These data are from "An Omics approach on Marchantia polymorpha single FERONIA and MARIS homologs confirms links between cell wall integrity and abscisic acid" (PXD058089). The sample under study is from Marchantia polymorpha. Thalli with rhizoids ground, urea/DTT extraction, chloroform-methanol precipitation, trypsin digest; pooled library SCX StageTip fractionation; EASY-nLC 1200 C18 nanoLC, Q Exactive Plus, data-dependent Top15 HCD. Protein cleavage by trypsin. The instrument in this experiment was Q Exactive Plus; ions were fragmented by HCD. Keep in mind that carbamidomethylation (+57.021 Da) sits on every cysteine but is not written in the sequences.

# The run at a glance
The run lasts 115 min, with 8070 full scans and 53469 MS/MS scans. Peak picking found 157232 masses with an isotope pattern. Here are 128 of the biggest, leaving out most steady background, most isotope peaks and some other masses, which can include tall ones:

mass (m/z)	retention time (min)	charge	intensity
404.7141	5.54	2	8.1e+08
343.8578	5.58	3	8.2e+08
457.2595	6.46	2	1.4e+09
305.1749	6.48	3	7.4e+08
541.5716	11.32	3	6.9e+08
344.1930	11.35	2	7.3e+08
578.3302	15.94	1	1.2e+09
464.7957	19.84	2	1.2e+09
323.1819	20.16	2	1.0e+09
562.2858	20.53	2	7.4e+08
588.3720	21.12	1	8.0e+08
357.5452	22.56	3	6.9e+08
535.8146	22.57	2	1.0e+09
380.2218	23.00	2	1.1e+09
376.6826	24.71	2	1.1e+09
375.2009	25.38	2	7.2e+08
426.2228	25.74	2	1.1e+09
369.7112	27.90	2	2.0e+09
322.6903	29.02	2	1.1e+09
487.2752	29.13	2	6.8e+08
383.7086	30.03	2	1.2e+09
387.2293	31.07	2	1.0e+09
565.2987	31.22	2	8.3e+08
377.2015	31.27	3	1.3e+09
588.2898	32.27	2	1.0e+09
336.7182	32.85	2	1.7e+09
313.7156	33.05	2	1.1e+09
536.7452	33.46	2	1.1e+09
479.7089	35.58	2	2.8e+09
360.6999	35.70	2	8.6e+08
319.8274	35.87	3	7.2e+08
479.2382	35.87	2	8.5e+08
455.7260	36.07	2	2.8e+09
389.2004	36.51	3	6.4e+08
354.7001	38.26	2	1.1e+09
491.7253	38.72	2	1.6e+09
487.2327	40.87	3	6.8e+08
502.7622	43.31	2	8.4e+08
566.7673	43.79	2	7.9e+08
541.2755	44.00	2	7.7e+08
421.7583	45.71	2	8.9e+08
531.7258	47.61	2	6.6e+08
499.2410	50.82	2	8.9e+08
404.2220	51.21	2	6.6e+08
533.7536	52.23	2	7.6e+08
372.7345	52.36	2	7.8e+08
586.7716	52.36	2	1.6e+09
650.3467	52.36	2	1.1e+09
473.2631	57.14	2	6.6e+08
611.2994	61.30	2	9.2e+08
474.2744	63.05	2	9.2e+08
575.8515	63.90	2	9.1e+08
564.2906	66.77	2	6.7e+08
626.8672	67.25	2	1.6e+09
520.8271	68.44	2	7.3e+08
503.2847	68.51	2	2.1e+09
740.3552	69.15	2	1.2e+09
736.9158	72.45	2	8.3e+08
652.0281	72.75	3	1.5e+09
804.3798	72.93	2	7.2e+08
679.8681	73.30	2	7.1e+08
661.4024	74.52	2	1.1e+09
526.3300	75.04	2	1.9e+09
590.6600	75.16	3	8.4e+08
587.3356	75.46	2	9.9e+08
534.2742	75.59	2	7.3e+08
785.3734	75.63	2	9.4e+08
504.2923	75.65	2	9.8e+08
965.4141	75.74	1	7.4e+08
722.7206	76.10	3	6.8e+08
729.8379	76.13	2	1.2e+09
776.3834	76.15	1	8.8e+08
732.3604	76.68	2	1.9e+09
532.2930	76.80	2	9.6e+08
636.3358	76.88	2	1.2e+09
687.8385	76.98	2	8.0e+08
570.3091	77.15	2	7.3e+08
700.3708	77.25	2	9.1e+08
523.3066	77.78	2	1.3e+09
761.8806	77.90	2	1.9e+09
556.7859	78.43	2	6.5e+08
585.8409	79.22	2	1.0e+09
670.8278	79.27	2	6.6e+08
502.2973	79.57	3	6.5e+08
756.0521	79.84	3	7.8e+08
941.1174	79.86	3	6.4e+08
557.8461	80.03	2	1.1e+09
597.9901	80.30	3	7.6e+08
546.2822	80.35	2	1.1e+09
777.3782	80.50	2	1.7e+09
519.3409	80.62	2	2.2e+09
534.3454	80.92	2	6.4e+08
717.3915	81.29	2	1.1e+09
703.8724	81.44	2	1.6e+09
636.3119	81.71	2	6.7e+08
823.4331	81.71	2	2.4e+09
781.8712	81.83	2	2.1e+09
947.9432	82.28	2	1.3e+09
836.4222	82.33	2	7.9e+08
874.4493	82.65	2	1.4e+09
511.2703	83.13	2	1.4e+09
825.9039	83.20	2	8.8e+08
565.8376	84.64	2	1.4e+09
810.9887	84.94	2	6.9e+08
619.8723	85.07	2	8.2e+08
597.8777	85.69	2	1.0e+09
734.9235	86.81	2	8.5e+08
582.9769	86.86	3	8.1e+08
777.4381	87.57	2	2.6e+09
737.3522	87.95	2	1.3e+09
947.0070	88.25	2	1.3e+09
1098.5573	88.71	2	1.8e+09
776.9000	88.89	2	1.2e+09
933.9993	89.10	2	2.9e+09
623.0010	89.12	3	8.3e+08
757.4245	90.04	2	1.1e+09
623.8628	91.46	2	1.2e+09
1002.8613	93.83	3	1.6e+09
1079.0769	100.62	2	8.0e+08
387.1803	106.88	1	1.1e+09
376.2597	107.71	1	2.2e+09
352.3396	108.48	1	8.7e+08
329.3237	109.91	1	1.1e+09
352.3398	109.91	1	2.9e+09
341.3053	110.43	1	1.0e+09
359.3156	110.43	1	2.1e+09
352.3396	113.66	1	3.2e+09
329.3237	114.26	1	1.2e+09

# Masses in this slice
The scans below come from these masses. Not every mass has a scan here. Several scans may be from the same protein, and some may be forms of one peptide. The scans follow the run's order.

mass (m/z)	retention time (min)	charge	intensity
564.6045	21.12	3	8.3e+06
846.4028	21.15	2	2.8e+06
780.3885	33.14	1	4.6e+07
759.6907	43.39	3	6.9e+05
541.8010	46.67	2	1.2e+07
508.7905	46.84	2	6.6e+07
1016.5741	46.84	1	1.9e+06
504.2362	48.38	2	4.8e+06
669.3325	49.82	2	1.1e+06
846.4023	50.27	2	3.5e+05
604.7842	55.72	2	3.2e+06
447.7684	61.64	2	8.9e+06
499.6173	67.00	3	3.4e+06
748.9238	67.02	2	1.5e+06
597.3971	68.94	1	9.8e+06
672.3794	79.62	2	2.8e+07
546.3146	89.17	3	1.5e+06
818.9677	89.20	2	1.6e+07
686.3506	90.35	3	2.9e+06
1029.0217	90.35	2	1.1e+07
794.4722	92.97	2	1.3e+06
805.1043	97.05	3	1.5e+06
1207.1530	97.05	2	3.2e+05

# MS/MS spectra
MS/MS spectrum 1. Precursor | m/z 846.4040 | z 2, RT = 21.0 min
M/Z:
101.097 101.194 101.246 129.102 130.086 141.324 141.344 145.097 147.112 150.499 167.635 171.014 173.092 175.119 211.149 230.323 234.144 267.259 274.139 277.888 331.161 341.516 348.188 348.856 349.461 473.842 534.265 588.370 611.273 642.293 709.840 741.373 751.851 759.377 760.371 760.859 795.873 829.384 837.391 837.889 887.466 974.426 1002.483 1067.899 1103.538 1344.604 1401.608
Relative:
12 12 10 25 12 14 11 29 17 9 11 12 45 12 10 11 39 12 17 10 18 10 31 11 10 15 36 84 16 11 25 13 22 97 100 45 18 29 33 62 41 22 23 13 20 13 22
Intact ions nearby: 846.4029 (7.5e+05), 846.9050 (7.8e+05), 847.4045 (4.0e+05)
Fragment ions: y1 at 147.11; y2 at 234.14; y3 at 348.19; y4 at 534.27; y6 at 759.38; y7 at 887.47; y8 at 1002.48; y9 at 1103.54; y12²⁺ at 709.84; y13²⁺ at 760.37; y14²⁺ at 795.87; b2 at 173.09; b3 at 274.14; b12 at 1344.60; y1-H2O at 129.10; y1-NH3 at 130.09; y3-NH3 at 331.16; y6-H2O at 741.37; y13-NH3²⁺ at 751.85; a2 at 145.10; precursor-H2O²⁺ at 837.39; precursor-NH3²⁺ at 837.89
Peptide matches:
  TATSNNTDKPQWNSK	0.99
Source protein: Phosphatidylserine decarboxylase proenzyme 2 (PSD2, A0A2R6WR80)

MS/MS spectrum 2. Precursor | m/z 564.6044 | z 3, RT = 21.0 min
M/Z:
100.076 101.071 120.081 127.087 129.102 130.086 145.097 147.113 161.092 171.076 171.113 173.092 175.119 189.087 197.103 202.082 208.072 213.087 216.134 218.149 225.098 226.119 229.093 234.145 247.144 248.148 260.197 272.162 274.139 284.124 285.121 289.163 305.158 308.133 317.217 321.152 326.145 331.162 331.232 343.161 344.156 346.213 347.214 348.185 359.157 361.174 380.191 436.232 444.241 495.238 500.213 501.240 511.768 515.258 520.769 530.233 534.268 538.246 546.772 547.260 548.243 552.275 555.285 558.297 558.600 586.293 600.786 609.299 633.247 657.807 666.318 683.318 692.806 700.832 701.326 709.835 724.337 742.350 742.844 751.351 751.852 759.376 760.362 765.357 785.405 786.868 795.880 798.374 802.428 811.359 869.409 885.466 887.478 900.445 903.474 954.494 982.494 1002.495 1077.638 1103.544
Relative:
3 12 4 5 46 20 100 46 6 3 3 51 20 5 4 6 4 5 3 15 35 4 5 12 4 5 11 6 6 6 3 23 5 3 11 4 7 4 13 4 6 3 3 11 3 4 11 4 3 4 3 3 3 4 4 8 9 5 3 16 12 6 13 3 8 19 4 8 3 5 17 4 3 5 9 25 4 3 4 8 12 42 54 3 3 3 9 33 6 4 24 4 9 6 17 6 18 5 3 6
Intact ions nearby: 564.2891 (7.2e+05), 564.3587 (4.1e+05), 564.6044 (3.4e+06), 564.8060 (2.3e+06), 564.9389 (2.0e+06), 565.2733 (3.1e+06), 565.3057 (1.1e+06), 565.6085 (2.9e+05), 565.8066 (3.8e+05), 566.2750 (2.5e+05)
The same neutral mass as scan 1, at another charge and at about the same time. Shared peaks include that scan's y4, y6, y7, y8, y9, y12²⁺, y13²⁺ and y14²⁺.
Fragment ions: y1 at 147.11; y2 at 234.15; y3 at 348.19; y4 at 534.27; y6 at 759.38; y6²⁺ at 380.19; y7 at 887.48; y7²⁺ at 444.24; y8 at 1002.50; y9 at 1103.54; y9²⁺ at 552.28; y10²⁺ at 609.30; y11²⁺ at 666.32; y12²⁺ at 709.84; y13²⁺ at 760.36; y14²⁺ at 795.88; b2 at 173.09; b3 at 274.14; b4 at 361.17; y1-H2O at 129.10; y1-NH3 at 130.09; y2-H2O at 216.13; y3-NH3 at 331.16; y6-NH3 at 742.35; y10-NH3²⁺ at 600.79; y11-NH3²⁺ at 657.81; y12-H2O²⁺ at 700.83; y12-NH3²⁺ at 701.33; y13-H2O²⁺ at 751.35; y13-NH3²⁺ at 751.85; y14-H2O²⁺ at 786.87; b4-H2O at 343.16; a2 at 145.10; precursor-H2O³⁺ at 558.60; internal TS-CO at 161.09; internal TS-H2O at 171.08; internal TS at 189.09; internal SN at 202.08; internal PQ at 226.12; internal NN at 229.09; Imm-Q at 101.07
Peptide matches:
  TATSNNTDKPQWNSK	0.99
Source protein: Phosphatidylserine decarboxylase proenzyme 2 (PSD2, A0A2R6WR80)
Further peaks fit a co-eluting peptide: RSEAAAPDALK [z=2] - y2 at 260.20; y3 at 331.23; b5 at 515.26; b6 at 586.29; b8 at 798.37; b9 at 869.41; y9 at 885.47; b10 at 982.49

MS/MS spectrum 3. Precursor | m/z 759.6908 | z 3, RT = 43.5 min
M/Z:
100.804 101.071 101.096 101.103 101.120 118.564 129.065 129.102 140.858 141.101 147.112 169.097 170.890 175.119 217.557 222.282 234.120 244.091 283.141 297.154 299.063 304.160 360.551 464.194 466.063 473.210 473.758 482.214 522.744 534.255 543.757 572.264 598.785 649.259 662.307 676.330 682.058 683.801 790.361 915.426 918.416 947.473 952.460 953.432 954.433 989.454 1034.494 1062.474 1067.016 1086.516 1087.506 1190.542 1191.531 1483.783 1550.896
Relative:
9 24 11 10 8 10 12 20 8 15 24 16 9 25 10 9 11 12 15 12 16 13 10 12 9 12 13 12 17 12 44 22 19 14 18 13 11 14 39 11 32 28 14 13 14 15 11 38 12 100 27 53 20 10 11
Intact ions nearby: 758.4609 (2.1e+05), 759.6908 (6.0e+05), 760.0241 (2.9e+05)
Fragment ions: y1 at 175.12; y2 at 304.16; y4 at 534.26; y5 at 662.31; y6 at 790.36; y7 at 918.42; y8 at 989.45; y9 at 1086.52; y9²⁺ at 543.76; y16²⁺ at 952.46; b2 at 129.07; b3 at 244.09; b9²⁺ at 482.21; b10 at 1062.47; b11 at 1190.54; y10-H2O²⁺ at 598.79; y15-NH3²⁺ at 915.43; b9-H2O²⁺ at 473.21; b10-H2O²⁺ at 522.74; a2 at 101.07; internal PA-CO at 141.10; internal PA at 169.10; internal QPA at 297.15
Peptide matches:
  AGDEGFRETVQPAQQQTEER at M+1	0.99
Source protein: Glycerol-3-phosphate dehydrogenase [NAD(+)] (AXG93_960s1410, A0A176VGK7)

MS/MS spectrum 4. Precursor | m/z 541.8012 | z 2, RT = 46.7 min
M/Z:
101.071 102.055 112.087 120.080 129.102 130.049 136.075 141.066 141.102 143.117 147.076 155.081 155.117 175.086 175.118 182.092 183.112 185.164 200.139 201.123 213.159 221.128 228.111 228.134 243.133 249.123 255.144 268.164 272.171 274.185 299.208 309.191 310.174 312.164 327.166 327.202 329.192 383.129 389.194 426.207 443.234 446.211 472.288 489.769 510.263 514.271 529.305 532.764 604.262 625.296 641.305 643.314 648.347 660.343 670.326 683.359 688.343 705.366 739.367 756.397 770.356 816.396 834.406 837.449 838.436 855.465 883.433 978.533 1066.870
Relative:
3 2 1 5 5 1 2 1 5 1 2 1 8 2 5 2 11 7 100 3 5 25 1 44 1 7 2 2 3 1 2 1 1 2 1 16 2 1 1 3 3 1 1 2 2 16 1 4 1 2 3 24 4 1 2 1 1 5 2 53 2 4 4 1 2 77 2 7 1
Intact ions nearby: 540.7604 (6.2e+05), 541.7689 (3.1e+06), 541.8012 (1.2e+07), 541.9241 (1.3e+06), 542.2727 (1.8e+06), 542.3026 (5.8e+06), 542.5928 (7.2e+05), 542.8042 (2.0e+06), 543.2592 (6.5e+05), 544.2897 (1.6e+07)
Fragment ions: y1 at 175.12; y2 at 272.17; y3 at 329.19; y4 at 443.23; y5 at 514.27; y6 at 643.31; y7 at 756.40; y8 at 855.47; b2 at 228.13; b3 at 327.20; y2-NH3 at 255.14; y3-NH3 at 312.16; y4-NH3 at 426.21; y5-NH3²⁺ at 249.12; y7-NH3 at 739.37; y8-H2O at 837.45; y8-NH3 at 838.44; b3-H2O at 309.19; b3-NH3 at 310.17; a2 at 200.14; a3 at 299.21; internal GP at 155.08; internal IV-CO at 185.16; internal IV at 213.16; internal LE at 243.13; Imm-E at 102.06; Imm-R-NH3 at 112.09
Peptide matches:
  NIVLEANGPR	0.99
Source protein: Phosphatidylserine decarboxylase proenzyme 2 (PSD2, A0A2R6WR80)

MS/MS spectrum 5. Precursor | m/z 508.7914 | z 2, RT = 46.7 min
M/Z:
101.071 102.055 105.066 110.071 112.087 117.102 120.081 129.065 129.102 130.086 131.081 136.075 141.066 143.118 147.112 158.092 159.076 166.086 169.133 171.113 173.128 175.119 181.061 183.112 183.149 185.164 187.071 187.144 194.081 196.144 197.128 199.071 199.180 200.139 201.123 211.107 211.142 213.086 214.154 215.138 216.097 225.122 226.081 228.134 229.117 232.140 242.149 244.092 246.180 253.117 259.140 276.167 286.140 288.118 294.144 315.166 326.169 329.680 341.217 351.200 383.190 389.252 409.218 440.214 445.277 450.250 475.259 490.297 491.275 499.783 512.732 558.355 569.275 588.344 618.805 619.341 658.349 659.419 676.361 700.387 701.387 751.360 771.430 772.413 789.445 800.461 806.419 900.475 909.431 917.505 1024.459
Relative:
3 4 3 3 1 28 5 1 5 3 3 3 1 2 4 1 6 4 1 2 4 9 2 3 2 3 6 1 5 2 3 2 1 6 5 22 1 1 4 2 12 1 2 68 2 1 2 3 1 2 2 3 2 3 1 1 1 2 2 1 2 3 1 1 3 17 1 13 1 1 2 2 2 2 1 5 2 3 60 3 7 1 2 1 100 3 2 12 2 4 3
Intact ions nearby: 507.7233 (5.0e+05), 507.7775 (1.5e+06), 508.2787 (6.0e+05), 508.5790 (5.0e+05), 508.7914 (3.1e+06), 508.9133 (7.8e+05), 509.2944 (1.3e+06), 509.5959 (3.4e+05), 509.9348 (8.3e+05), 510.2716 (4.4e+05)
Fragment ions: y1 at 175.12; y2 at 276.17; y3 at 389.25; y4 at 490.30; y5 at 619.34; y6 at 676.36; y7 at 789.45; y8 at 917.51; b2 at 228.13; b3 at 341.22; y1-NH3 at 158.09; y2-NH3 at 259.14; y6-H2O at 658.35; y6-H2O²⁺ at 329.68; y7-H2O at 771.43; y7-NH3 at 772.41; y8-NH3 at 900.48; y8-H2O²⁺ at 450.25; b2-NH3 at 211.11; a2 at 200.14; precursor-H2O²⁺ at 499.78; internal IG-CO at 143.12; internal GE-CO at 159.08; internal IG at 171.11; internal GE at 187.07; internal TL-CO at 187.14; internal TL-H2O at 197.13; internal QI-CO at 214.15; internal TL at 215.14; internal QI at 242.15; internal GET at 288.12; Imm-Q at 101.07; Imm-E at 102.06; Imm-R-NH3 at 112.09
Peptide matches:
  VQIGETLTR	0.99
Source protein: Uncharacterized protein (AXG93_1913s1900, A0A176WIQ3)

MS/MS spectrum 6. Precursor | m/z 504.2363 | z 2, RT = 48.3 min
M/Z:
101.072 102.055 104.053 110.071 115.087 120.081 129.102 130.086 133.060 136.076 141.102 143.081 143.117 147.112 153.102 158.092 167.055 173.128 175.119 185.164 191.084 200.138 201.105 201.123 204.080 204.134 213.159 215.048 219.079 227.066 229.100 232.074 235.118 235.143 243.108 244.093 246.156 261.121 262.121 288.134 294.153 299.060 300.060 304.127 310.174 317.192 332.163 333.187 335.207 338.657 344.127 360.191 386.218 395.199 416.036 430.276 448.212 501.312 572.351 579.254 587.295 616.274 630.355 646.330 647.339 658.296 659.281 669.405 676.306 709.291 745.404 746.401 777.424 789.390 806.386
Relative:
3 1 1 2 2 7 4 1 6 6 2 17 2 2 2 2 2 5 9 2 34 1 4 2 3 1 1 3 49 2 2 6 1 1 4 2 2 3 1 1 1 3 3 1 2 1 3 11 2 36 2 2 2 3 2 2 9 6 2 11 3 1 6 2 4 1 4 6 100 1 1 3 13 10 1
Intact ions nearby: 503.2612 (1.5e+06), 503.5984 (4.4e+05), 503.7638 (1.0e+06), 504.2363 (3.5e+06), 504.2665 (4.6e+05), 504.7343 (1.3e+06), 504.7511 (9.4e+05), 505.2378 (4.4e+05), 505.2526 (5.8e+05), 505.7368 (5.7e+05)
Fragment ions: y1 at 175.12; y2 at 246.16; y3 at 333.19; y4 at 448.21; y5 at 579.25; y6 at 676.31; y6²⁺ at 338.66; y7 at 789.39; y7²⁺ at 395.20; b2 at 219.08; b3 at 332.16; y1-NH3 at 158.09; y6-H2O at 658.30; y6-NH3 at 659.28; a2 at 191.08; internal PM-CO at 201.11; internal PM at 229.10; internal PMD at 344.13; Imm-M at 104.05
Peptide matches:
  SMIPMDSAR	0.99
Source protein: Uncharacterized protein (AXG93_1913s1900, A0A176WIQ3)

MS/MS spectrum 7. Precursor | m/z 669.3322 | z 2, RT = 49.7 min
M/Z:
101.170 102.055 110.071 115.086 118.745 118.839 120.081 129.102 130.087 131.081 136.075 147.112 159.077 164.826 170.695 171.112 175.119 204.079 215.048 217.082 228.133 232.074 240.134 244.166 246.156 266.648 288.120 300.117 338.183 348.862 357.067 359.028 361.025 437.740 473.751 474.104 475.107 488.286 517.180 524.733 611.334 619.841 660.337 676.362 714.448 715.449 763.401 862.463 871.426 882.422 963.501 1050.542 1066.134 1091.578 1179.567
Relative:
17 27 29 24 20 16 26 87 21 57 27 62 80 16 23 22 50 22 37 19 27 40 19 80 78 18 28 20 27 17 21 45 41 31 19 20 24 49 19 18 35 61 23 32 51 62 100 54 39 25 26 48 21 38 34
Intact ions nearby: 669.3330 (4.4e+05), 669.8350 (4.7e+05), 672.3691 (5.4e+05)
Fragment ions: y1 at 147.11; y2 at 244.17; y4 at 488.29; y6 at 676.36; y7 at 763.40; y8 at 862.46; y9 at 963.50; y10 at 1050.54; y11 at 1179.57; b2 at 159.08; b3 at 288.12; y1-H2O at 129.10; y1-NH3 at 130.09; y9-NH3²⁺ at 473.75; a2 at 131.08; precursor-H2O²⁺ at 660.34; Imm-E at 102.06; Imm-F at 120.08
Peptide matches:
  SAESTVSSTPFPK	0.99
Source protein: Agglutinin domain-containing protein (AXG93_1748s1220, A0A176VM25)

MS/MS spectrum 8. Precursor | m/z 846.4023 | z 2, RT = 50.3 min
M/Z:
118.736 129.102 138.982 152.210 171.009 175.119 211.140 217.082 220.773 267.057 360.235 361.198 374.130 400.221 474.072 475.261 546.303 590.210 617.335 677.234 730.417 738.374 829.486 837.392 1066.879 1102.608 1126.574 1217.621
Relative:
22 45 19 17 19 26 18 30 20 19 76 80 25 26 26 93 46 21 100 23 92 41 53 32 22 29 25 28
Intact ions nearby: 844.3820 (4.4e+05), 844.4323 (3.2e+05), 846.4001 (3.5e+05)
Fragment ions: y3 at 360.24; y4 at 475.26; y5 at 546.30; y6 at 617.34; y7 at 730.42; y8 at 829.49; y10 at 1102.61; y11 at 1217.62; y14²⁺ at 738.37; b2 at 217.08; b6 at 590.21; b7 at 677.23; y1-H2O at 129.10; precursor-H2O²⁺ at 837.39; internal SGND at 374.13
Peptide matches:
  SESGNDSWVIAAN[Deamidated]GRK	0.99
Source protein: Agglutinin domain-containing protein (AXG93_1748s1220, A0A176VM25)

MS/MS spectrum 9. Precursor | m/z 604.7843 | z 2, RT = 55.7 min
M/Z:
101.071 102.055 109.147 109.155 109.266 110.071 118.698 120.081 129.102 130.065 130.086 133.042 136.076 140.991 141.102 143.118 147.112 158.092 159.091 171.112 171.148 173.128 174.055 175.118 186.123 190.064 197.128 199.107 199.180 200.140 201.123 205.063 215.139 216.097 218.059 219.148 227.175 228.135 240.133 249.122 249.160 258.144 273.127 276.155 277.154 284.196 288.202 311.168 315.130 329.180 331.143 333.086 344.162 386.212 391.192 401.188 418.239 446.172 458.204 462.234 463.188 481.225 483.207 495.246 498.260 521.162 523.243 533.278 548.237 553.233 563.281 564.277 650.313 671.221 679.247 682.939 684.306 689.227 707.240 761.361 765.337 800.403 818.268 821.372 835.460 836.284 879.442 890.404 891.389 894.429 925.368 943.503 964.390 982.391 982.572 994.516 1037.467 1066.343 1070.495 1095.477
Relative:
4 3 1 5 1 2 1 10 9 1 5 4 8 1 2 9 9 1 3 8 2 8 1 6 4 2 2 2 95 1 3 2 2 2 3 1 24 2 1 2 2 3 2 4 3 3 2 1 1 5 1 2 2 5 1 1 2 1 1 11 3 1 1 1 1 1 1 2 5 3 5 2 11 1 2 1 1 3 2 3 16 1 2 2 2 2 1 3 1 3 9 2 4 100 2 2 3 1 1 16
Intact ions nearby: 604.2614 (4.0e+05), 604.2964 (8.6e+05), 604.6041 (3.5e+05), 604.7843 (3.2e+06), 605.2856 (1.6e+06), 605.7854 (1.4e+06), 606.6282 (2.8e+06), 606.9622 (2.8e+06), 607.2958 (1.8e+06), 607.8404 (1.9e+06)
Fragment ions: y1 at 147.11; y2 at 276.16; y3 at 462.23; y4 at 563.28; y5 at 650.31; y6 at 765.34; y7 at 925.37; y7²⁺ at 463.19; y8 at 982.39; y9 at 1095.48; y9²⁺ at 548.24; b2 at 227.18; b3 at 284.20; y1-H2O at 129.10; y1-NH3 at 130.09; y2-H2O at 258.14; y8-H2O at 964.39; a2 at 199.18; internal LG-CO at 143.12; internal LG at 171.11; internal GC-CO at 190.06; internal GC at 218.06; internal LGC at 331.14; internal GCD at 333.09; internal LGCD at 446.17; Imm-E at 102.06; Imm-C(cam) at 133.04; Imm-W at 159.09
Peptide matches:
  LLGCDSTWEK	0.99
Source protein: Uncharacterized protein (AXG93_1130s1710, A0A176VH68)

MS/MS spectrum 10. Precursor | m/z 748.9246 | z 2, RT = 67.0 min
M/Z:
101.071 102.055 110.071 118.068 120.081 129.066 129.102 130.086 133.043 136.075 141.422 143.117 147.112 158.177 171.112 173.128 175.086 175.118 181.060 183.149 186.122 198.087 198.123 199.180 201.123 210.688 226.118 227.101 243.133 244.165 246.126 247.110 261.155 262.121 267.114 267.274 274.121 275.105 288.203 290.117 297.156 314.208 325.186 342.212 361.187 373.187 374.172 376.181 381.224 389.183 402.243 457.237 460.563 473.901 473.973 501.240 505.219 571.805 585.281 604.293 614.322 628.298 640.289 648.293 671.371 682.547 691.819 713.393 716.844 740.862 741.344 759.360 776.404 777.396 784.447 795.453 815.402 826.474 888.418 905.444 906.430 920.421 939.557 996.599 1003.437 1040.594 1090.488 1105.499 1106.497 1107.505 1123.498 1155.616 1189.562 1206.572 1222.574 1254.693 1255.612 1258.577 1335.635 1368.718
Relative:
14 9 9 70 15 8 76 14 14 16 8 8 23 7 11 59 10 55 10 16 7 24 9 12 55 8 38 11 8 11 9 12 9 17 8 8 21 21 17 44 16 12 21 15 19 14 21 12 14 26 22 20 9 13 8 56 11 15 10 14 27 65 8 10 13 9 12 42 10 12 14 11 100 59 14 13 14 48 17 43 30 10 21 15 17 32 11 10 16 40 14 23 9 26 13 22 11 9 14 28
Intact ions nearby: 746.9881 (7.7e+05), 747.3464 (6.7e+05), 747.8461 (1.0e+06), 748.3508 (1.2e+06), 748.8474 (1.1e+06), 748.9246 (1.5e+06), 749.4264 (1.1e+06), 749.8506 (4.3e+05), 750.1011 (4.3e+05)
Fragment ions: y1 at 175.12; y4 at 501.24; y5 at 614.32; y6 at 713.39; y7 at 826.47; y8 at 939.56; y9 at 1040.59; y10 at 1155.62; y11 at 1254.69; y12 at 1368.72; b3 at 342.21; b4 at 457.24; b6 at 671.37; b7 at 784.45; b9 at 996.60; b2-NH3 at 226.12; b3-NH3 at 325.19
Peptide matches:
  KNVDTLIVIPNDR	0.99
Source protein: Uncharacterized protein (AXG93_1913s1900, A0A176WIQ3)

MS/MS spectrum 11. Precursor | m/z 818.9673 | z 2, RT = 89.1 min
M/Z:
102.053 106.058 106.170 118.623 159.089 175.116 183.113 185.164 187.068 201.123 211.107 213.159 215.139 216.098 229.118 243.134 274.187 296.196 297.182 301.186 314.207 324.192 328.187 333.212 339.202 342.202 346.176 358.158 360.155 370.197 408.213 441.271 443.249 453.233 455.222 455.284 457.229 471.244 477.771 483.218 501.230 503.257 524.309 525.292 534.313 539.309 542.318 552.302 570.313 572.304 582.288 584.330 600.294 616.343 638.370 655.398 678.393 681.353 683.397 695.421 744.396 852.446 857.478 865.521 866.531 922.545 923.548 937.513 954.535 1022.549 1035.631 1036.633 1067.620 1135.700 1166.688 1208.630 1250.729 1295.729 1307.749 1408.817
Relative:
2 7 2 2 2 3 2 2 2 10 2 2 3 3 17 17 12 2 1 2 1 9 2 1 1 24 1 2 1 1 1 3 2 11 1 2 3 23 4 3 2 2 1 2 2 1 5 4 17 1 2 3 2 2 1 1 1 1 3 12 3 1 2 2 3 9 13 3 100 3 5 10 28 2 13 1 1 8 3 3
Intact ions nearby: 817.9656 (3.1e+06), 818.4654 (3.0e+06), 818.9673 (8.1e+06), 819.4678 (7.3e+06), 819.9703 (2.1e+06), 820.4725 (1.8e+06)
Fragment ions: y1 at 175.12; y2 at 274.19; y4 at 503.26; y5 at 616.34; y6 at 744.40; y7 at 857.48; y8 at 954.54; y8²⁺ at 477.77; y9 at 1067.62; y9²⁺ at 534.31; y10 at 1166.69; y11 at 1295.73; y12 at 1408.82; b2 at 229.12; b3 at 342.20; b4 at 471.24; b5 at 570.31; b6 at 683.40; y8-NH3 at 937.51; b2-H2O at 211.11; b3-H2O at 324.19; b4-H2O at 453.23; b5-H2O at 552.30; a1 at 102.05; a2 at 201.12; a3 at 314.21; a4 at 443.25; a5 at 542.32; a6 at 655.40; internal VL-CO at 185.16; internal VL at 213.16; internal LE-CO at 215.14; internal LE at 243.13; internal PLQ at 339.20; internal VLEV at 441.27; internal LEVI at 455.28; internal PLQLND at 681.35
Peptide matches:
  EVLEVIPLQLNDVR	0.99
Source protein: Agglutinin domain-containing protein (AXG93_1748s1220, A0A176VM25)
Further peaks fit a co-eluting peptide: TGGLGDVLGGLPPALAAR [z=2] - b3 at 216.10; b6 at 501.23; b7 at 600.29; y7 at 695.42; y9 at 865.52; y10 at 922.55; y11 at 1035.63

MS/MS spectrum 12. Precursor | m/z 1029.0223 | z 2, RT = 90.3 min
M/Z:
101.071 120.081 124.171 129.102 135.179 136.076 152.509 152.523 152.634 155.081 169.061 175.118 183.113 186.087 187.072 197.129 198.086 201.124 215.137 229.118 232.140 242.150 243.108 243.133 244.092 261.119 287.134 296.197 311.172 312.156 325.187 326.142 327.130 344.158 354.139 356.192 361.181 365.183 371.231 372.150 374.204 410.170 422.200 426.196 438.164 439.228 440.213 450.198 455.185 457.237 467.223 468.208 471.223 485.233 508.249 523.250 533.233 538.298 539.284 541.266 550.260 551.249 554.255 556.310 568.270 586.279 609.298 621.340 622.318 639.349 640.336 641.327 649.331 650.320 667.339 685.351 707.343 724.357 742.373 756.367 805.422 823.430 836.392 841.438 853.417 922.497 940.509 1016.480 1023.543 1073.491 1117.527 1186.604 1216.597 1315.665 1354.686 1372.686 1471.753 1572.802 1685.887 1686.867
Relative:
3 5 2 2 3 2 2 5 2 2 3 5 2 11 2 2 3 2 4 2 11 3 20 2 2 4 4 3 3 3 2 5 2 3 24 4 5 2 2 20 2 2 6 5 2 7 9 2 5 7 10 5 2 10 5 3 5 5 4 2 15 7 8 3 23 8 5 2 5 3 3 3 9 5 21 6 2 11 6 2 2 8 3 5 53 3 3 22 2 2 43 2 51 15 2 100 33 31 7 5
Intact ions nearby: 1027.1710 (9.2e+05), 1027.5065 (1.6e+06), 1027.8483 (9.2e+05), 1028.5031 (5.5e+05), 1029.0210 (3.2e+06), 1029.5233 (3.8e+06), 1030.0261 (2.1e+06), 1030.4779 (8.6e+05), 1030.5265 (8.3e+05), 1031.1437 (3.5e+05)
Fragment ions: y1 at 175.12; y2 at 232.14; y3 at 361.18; y4 at 508.25; y5 at 609.30; y6 at 756.37; y7 at 853.42; y8 at 1016.48; y9 at 1117.53; y10 at 1216.60; y11 at 1315.67; y12 at 1372.69; y13 at 1471.75; y14 at 1572.80; y15 at 1685.89; b2 at 187.07; b3 at 244.09; b4 at 372.15; b5 at 485.23; b6 at 586.28; b7 at 685.35; b8 at 742.37; b9 at 841.44; b10 at 940.51; y3-NH3 at 344.16; y7-NH3 at 836.39; y9-H2O²⁺ at 550.26; y11-H2O²⁺ at 649.33; y12-H2O at 1354.69; b2-H2O at 169.06; b4-H2O at 354.14; b5-H2O at 467.22; b5-NH3 at 468.21; b6-H2O at 568.27; b7-H2O at 667.34; b8-H2O at 724.36; b9-H2O at 823.43; b10-H2O at 922.50; b11-H2O at 1023.54; b12-H2O at 1186.60; a5 at 457.24; internal TV-H2O at 183.11; internal GQ at 186.09; internal LT-H2O at 197.13; internal TV at 201.12; internal LT at 215.14; internal QL at 242.15; internal GGQ at 243.11; internal GGQL at 356.19; internal LTVG at 371.23; Imm-Q at 101.07; Imm-F at 120.08; Imm-Y at 136.08
Peptide matches:
  EGGQLTVGVVTYPFTFEGR	0.99
Source protein: Uncharacterized protein (AXG93_1913s1900, A0A176WIQ3)

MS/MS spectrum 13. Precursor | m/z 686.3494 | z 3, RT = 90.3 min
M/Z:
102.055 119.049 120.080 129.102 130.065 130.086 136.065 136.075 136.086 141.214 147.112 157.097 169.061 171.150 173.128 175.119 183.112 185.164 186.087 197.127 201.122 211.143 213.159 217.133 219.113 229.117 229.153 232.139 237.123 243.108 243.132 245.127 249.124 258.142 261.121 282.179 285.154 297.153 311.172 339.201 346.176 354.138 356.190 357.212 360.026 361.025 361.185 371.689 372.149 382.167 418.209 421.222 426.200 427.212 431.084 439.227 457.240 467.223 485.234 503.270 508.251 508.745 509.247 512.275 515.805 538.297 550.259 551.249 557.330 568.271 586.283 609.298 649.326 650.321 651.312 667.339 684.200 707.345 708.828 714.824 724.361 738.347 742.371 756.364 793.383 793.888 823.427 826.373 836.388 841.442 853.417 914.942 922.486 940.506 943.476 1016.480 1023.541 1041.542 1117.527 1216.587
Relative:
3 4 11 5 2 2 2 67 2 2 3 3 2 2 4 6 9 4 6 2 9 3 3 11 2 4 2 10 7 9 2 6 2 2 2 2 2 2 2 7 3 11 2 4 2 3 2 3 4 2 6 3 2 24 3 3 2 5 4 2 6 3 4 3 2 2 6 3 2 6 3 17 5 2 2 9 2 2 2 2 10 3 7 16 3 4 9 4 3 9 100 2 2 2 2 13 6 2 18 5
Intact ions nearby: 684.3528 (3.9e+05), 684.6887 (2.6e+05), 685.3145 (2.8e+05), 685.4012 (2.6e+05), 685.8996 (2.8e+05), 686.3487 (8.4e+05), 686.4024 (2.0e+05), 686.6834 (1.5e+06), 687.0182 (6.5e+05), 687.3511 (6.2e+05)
The same neutral mass as scan 12, at another charge and at about the same time. Recurring here: that scan's y3, y4, y5, y6, y7, y8, y9 and y10.
Fragment ions: y1 at 175.12; y2 at 232.14; y3 at 361.19; y4 at 508.25; y5 at 609.30; y6 at 756.36; y7 at 853.42; y7²⁺ at 427.21; y8 at 1016.48; y8²⁺ at 508.75; y9 at 1117.53; y10 at 1216.59; b4 at 372.15; b5 at 485.23; b6 at 586.28; b8 at 742.37; b9 at 841.44; b10 at 940.51; y6-H2O at 738.35; y7-NH3 at 836.39; y7-H2O²⁺ at 418.21; y9-H2O²⁺ at 550.26; y11-H2O²⁺ at 649.33; b2-H2O at 169.06; b4-H2O at 354.14; b5-H2O at 467.22; b6-H2O at 568.27; b7-H2O at 667.34; b8-H2O at 724.36; b9-H2O at 823.43; b11-H2O at 1023.54; a1 at 102.06; a5 at 457.24; internal VG-CO at 129.10; internal VG at 157.10; internal TV-CO at 173.13; internal TV-H2O at 183.11; internal GQ at 186.09; internal TV at 201.12; internal PF-CO at 217.13; internal GGQ at 243.11; internal PF at 245.13; internal FT at 249.12; internal TVG at 258.14; internal YP at 261.12; internal PFT at 346.18; internal GGQL at 356.19; internal TVGV at 357.21; Imm-F at 120.08; Imm-Y at 136.08; y8²⁺ M+1 at 509.25
Peptide matches:
  EGGQLTVGVVTYPFTFEGR	0.99
Source protein: Uncharacterized protein (AXG93_1913s1900, A0A176WIQ3)

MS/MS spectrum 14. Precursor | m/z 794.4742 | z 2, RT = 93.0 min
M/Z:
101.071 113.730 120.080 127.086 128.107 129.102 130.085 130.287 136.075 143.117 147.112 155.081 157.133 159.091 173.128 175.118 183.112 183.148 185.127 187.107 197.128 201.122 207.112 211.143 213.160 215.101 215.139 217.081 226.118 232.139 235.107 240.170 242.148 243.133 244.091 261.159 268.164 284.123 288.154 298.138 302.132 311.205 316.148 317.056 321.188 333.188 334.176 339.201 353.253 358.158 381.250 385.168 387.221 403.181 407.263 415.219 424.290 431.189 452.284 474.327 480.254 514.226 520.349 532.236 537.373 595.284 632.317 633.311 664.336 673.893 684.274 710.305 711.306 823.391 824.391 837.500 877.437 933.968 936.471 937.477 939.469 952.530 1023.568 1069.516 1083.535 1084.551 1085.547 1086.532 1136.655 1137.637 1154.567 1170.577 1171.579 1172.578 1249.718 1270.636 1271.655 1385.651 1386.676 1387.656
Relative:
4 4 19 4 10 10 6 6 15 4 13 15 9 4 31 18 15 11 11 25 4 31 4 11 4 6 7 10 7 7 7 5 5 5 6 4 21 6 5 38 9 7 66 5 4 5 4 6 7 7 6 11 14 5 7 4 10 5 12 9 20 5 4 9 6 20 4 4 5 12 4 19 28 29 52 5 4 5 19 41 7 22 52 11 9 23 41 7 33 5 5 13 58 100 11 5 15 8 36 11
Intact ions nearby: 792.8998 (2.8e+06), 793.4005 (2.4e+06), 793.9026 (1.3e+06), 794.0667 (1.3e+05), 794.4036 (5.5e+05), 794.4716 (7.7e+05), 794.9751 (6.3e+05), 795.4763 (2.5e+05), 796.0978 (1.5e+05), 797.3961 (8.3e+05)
Fragment ions: y1 at 147.11; y4 at 474.33; y7 at 837.50; y8 at 952.53; y9 at 1023.57; y10 at 1136.66; y11 at 1249.72; y12²⁺ at 673.89; b2 at 185.13; b3 at 242.15; b4 at 339.20; b5 at 452.28; y1-H2O at 129.10; y1-NH3 at 130.09; b4-H2O at 321.19; a2 at 157.13; a4 at 311.21; a5 at 424.29; Imm-Y at 136.08
Peptide matches:
  LAGPLLADTYVTLLK	0.99
Source protein: Glycerol-3-phosphate dehydrogenase [NAD(+)] (AXG93_960s1410, A0A176VGK7)
Further peaks fit a co-eluting peptide: VTDVSFILDDFTGR [z=2] - y1 at 175.12; b2 at 201.12; y2 at 232.14; b3 at 316.15; y3 at 333.19; b4 at 415.22; y4 at 480.25; y5 at 595.28; y6 at 710.31; y7 at 823.39; y8 at 936.47; y9 at 1083.54; y10 at 1170.58

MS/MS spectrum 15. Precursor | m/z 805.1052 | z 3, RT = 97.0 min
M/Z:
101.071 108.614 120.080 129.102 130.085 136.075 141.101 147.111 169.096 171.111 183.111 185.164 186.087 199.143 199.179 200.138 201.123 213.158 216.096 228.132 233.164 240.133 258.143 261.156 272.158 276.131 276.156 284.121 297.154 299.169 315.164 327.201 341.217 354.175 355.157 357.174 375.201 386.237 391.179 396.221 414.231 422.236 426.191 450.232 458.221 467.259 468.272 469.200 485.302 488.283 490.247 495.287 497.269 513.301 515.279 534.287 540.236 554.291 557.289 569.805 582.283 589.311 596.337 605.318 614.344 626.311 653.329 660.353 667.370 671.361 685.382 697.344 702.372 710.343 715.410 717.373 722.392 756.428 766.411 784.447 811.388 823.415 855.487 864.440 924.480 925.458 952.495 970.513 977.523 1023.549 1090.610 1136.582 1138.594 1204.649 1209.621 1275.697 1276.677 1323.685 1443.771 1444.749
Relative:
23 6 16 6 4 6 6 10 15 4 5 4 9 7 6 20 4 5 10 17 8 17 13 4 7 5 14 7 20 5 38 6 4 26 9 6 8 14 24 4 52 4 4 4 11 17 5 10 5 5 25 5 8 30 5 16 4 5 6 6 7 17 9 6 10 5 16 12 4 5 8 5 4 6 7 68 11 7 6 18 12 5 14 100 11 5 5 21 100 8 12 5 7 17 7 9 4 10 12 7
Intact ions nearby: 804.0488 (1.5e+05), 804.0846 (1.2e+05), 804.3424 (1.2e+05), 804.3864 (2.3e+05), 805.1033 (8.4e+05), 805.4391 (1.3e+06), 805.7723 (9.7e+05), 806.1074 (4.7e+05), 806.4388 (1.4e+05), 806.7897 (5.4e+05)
Fragment ions: y1 at 147.11; y2 at 276.16; y3 at 391.18; y4 at 490.25; y5 at 589.31; y6 at 660.35; y7 at 717.37; y8 at 864.44; y9 at 977.52; y10 at 1090.61; y11 at 1204.65; y12 at 1275.70; y14 at 1443.77; y14²⁺ at 722.39; b3 at 315.16; b4 at 414.23; b5 at 513.30; b6 at 614.34; b7 at 671.36; b8 at 784.45; b9 at 855.49; b10 at 970.51; b12 at 1138.59; b14 at 1323.69; y1-H2O at 129.10; y1-NH3 at 130.09; y2-H2O at 258.14; b2-H2O at 169.10; b3-H2O at 297.15; b4-H2O at 396.22; b5-H2O at 495.29; b6-H2O at 596.34; b10-H2O at 952.50; a4 at 386.24; a5 at 485.30; internal GL at 171.11; internal VT-H2O at 183.11; internal AN at 186.09; internal VV at 199.14; internal QV-CO at 200.14; internal VT at 201.12; internal SQ at 216.10; internal QV at 228.13; internal IF-CO at 233.16; internal PAA at 240.13; internal IF at 261.16; internal TGL at 272.16; internal FGA at 276.13; internal ADP at 284.12; internal ANI at 299.17; internal QVV at 327.20; internal NII at 341.22; internal PAAN at 354.18; internal ADPA at 355.16; internal GLAD at 357.17; internal FGAV at 375.20; internal PAANI at 467.26; internal NIIF at 488.28; Imm-Q at 101.07; Imm-F at 120.08
Peptide matches:
  VSQVVTGLADPAANIIFGAVVDEK	0.99
Source protein: Uncharacterized protein (AXG93_1913s1900, A0A176WIQ3)

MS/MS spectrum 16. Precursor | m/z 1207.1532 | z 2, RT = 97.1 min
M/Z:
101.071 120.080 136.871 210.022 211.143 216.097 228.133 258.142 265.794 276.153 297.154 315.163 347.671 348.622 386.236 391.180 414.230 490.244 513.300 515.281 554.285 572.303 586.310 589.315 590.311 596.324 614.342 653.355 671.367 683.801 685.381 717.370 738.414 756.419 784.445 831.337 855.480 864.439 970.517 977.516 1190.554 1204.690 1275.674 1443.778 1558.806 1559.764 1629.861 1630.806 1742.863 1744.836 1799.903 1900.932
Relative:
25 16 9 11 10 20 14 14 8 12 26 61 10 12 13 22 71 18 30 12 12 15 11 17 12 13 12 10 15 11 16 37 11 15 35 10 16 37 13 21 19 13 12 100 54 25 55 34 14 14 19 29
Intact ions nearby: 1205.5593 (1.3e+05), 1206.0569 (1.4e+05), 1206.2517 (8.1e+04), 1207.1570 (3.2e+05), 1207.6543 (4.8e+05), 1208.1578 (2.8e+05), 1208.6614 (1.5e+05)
Same neutral mass as scan 15, in a different charge state and at about the same time. Recurring here: scan 15's y3, y4, y5, y7, y8, y9, y12 and y14.
Fragment ions: y2 at 276.15; y3 at 391.18; y4 at 490.24; y5 at 589.32; y7 at 717.37; y8 at 864.44; y9 at 977.52; y12 at 1275.67; y14 at 1443.78; y15 at 1558.81; y16 at 1629.86; y18 at 1799.90; b3 at 315.16; b4 at 414.23; b5 at 513.30; b6 at 614.34; b7 at 671.37; b8 at 784.45; b9 at 855.48; b10 at 970.52; y2-H2O at 258.14; y5-NH3 at 572.30; b3-H2O at 297.15; b6-H2O at 596.32; b7-H2O at 653.36; a4 at 386.24; internal SQ at 216.10; internal QV at 228.13; Imm-Q at 101.07; Imm-F at 120.08
Peptide matches:
  VSQVVTGLADPAANIIFGAVVDEK	0.99
Source protein: Uncharacterized protein (AXG93_1913s1900, A0A176WIQ3)

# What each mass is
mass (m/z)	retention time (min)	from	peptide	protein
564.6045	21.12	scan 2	TATSNNTDKPQWNSK	PSD2
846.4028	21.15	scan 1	TATSNNTDKPQWNSK	PSD2
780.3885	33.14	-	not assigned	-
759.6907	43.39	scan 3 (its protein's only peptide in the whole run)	AGDEGFRETVQPAQQQTEER at M+1	Glycerol-3-phosphate dehydrogenase [NAD(+)] (A0A176VGK7) (rests on one peptide)
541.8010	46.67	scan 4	NIVLEANGPR	PSD2
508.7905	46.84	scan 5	VQIGETLTR	Uncharacterized protein (A0A176WIQ3)
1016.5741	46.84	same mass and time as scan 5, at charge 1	VQIGETLTR	Uncharacterized protein (A0A176WIQ3)
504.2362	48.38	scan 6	SMIPMDSAR	Uncharacterized protein (A0A176WIQ3)
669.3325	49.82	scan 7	SAESTVSSTPFPK	Agglutinin domain-containing protein (A0A176VM25)
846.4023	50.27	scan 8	SESGNDSWVIAAN[Deamidated]GRK	Agglutinin domain-containing protein (A0A176VM25)
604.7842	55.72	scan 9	LLGCDSTWEK	Uncharacterized protein (A0A176VH68)
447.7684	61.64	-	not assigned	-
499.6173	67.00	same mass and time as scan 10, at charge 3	KNVDTLIVIPNDR	Uncharacterized protein (A0A176WIQ3)
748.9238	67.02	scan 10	KNVDTLIVIPNDR	Uncharacterized protein (A0A176WIQ3)
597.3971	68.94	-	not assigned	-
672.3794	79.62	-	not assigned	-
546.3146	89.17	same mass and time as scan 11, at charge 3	EVLEVIPLQLNDVR	Agglutinin domain-containing protein (A0A176VM25)
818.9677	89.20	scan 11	EVLEVIPLQLNDVR	Agglutinin domain-containing protein (A0A176VM25)
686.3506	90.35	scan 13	EGGQLTVGVVTYPFTFEGR	Uncharacterized protein (A0A176WIQ3)
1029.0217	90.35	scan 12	EGGQLTVGVVTYPFTFEGR	Uncharacterized protein (A0A176WIQ3)
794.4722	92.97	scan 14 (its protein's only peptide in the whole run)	LAGPLLADTYVTLLK	Glycerol-3-phosphate dehydrogenase [NAD(+)] (A0A176VGK7) (rests on one peptide)
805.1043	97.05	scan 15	VSQVVTGLADPAANIIFGAVVDEK	Uncharacterized protein (A0A176WIQ3)
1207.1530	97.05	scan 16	VSQVVTGLADPAANIIFGAVVDEK	Uncharacterized protein (A0A176WIQ3)

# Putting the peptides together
- Scans 1, 2 and 4: 2 peptides of Phosphatidylserine decarboxylase proenzyme 2 (PSD2, A0A2R6WR80). These scans cover residues 96-110 and 112-121 of its 698 residues.
- Scans 3 and 14: 2 peptides of Glycerol-3-phosphate dehydrogenase [NAD(+)] (AXG93_960s1410, A0A176VGK7). These scans cover residues 2-21 and 326-340 of its 487 residues.
- Scans 5, 6, 10, 12, 13, 15 and 16: 5 peptides of Uncharacterized protein (AXG93_1913s1900, A0A176WIQ3). These scans cover residues 228-236, 282-290, 346-364, 379-391 and 501-524 of its 587 residues.
- Scans 7, 8 and 11: 3 peptides of Agglutinin domain-containing protein (AXG93_1748s1220, A0A176VM25). These scans cover residues 109-121, 137-152 and 201-214 of its 235 residues.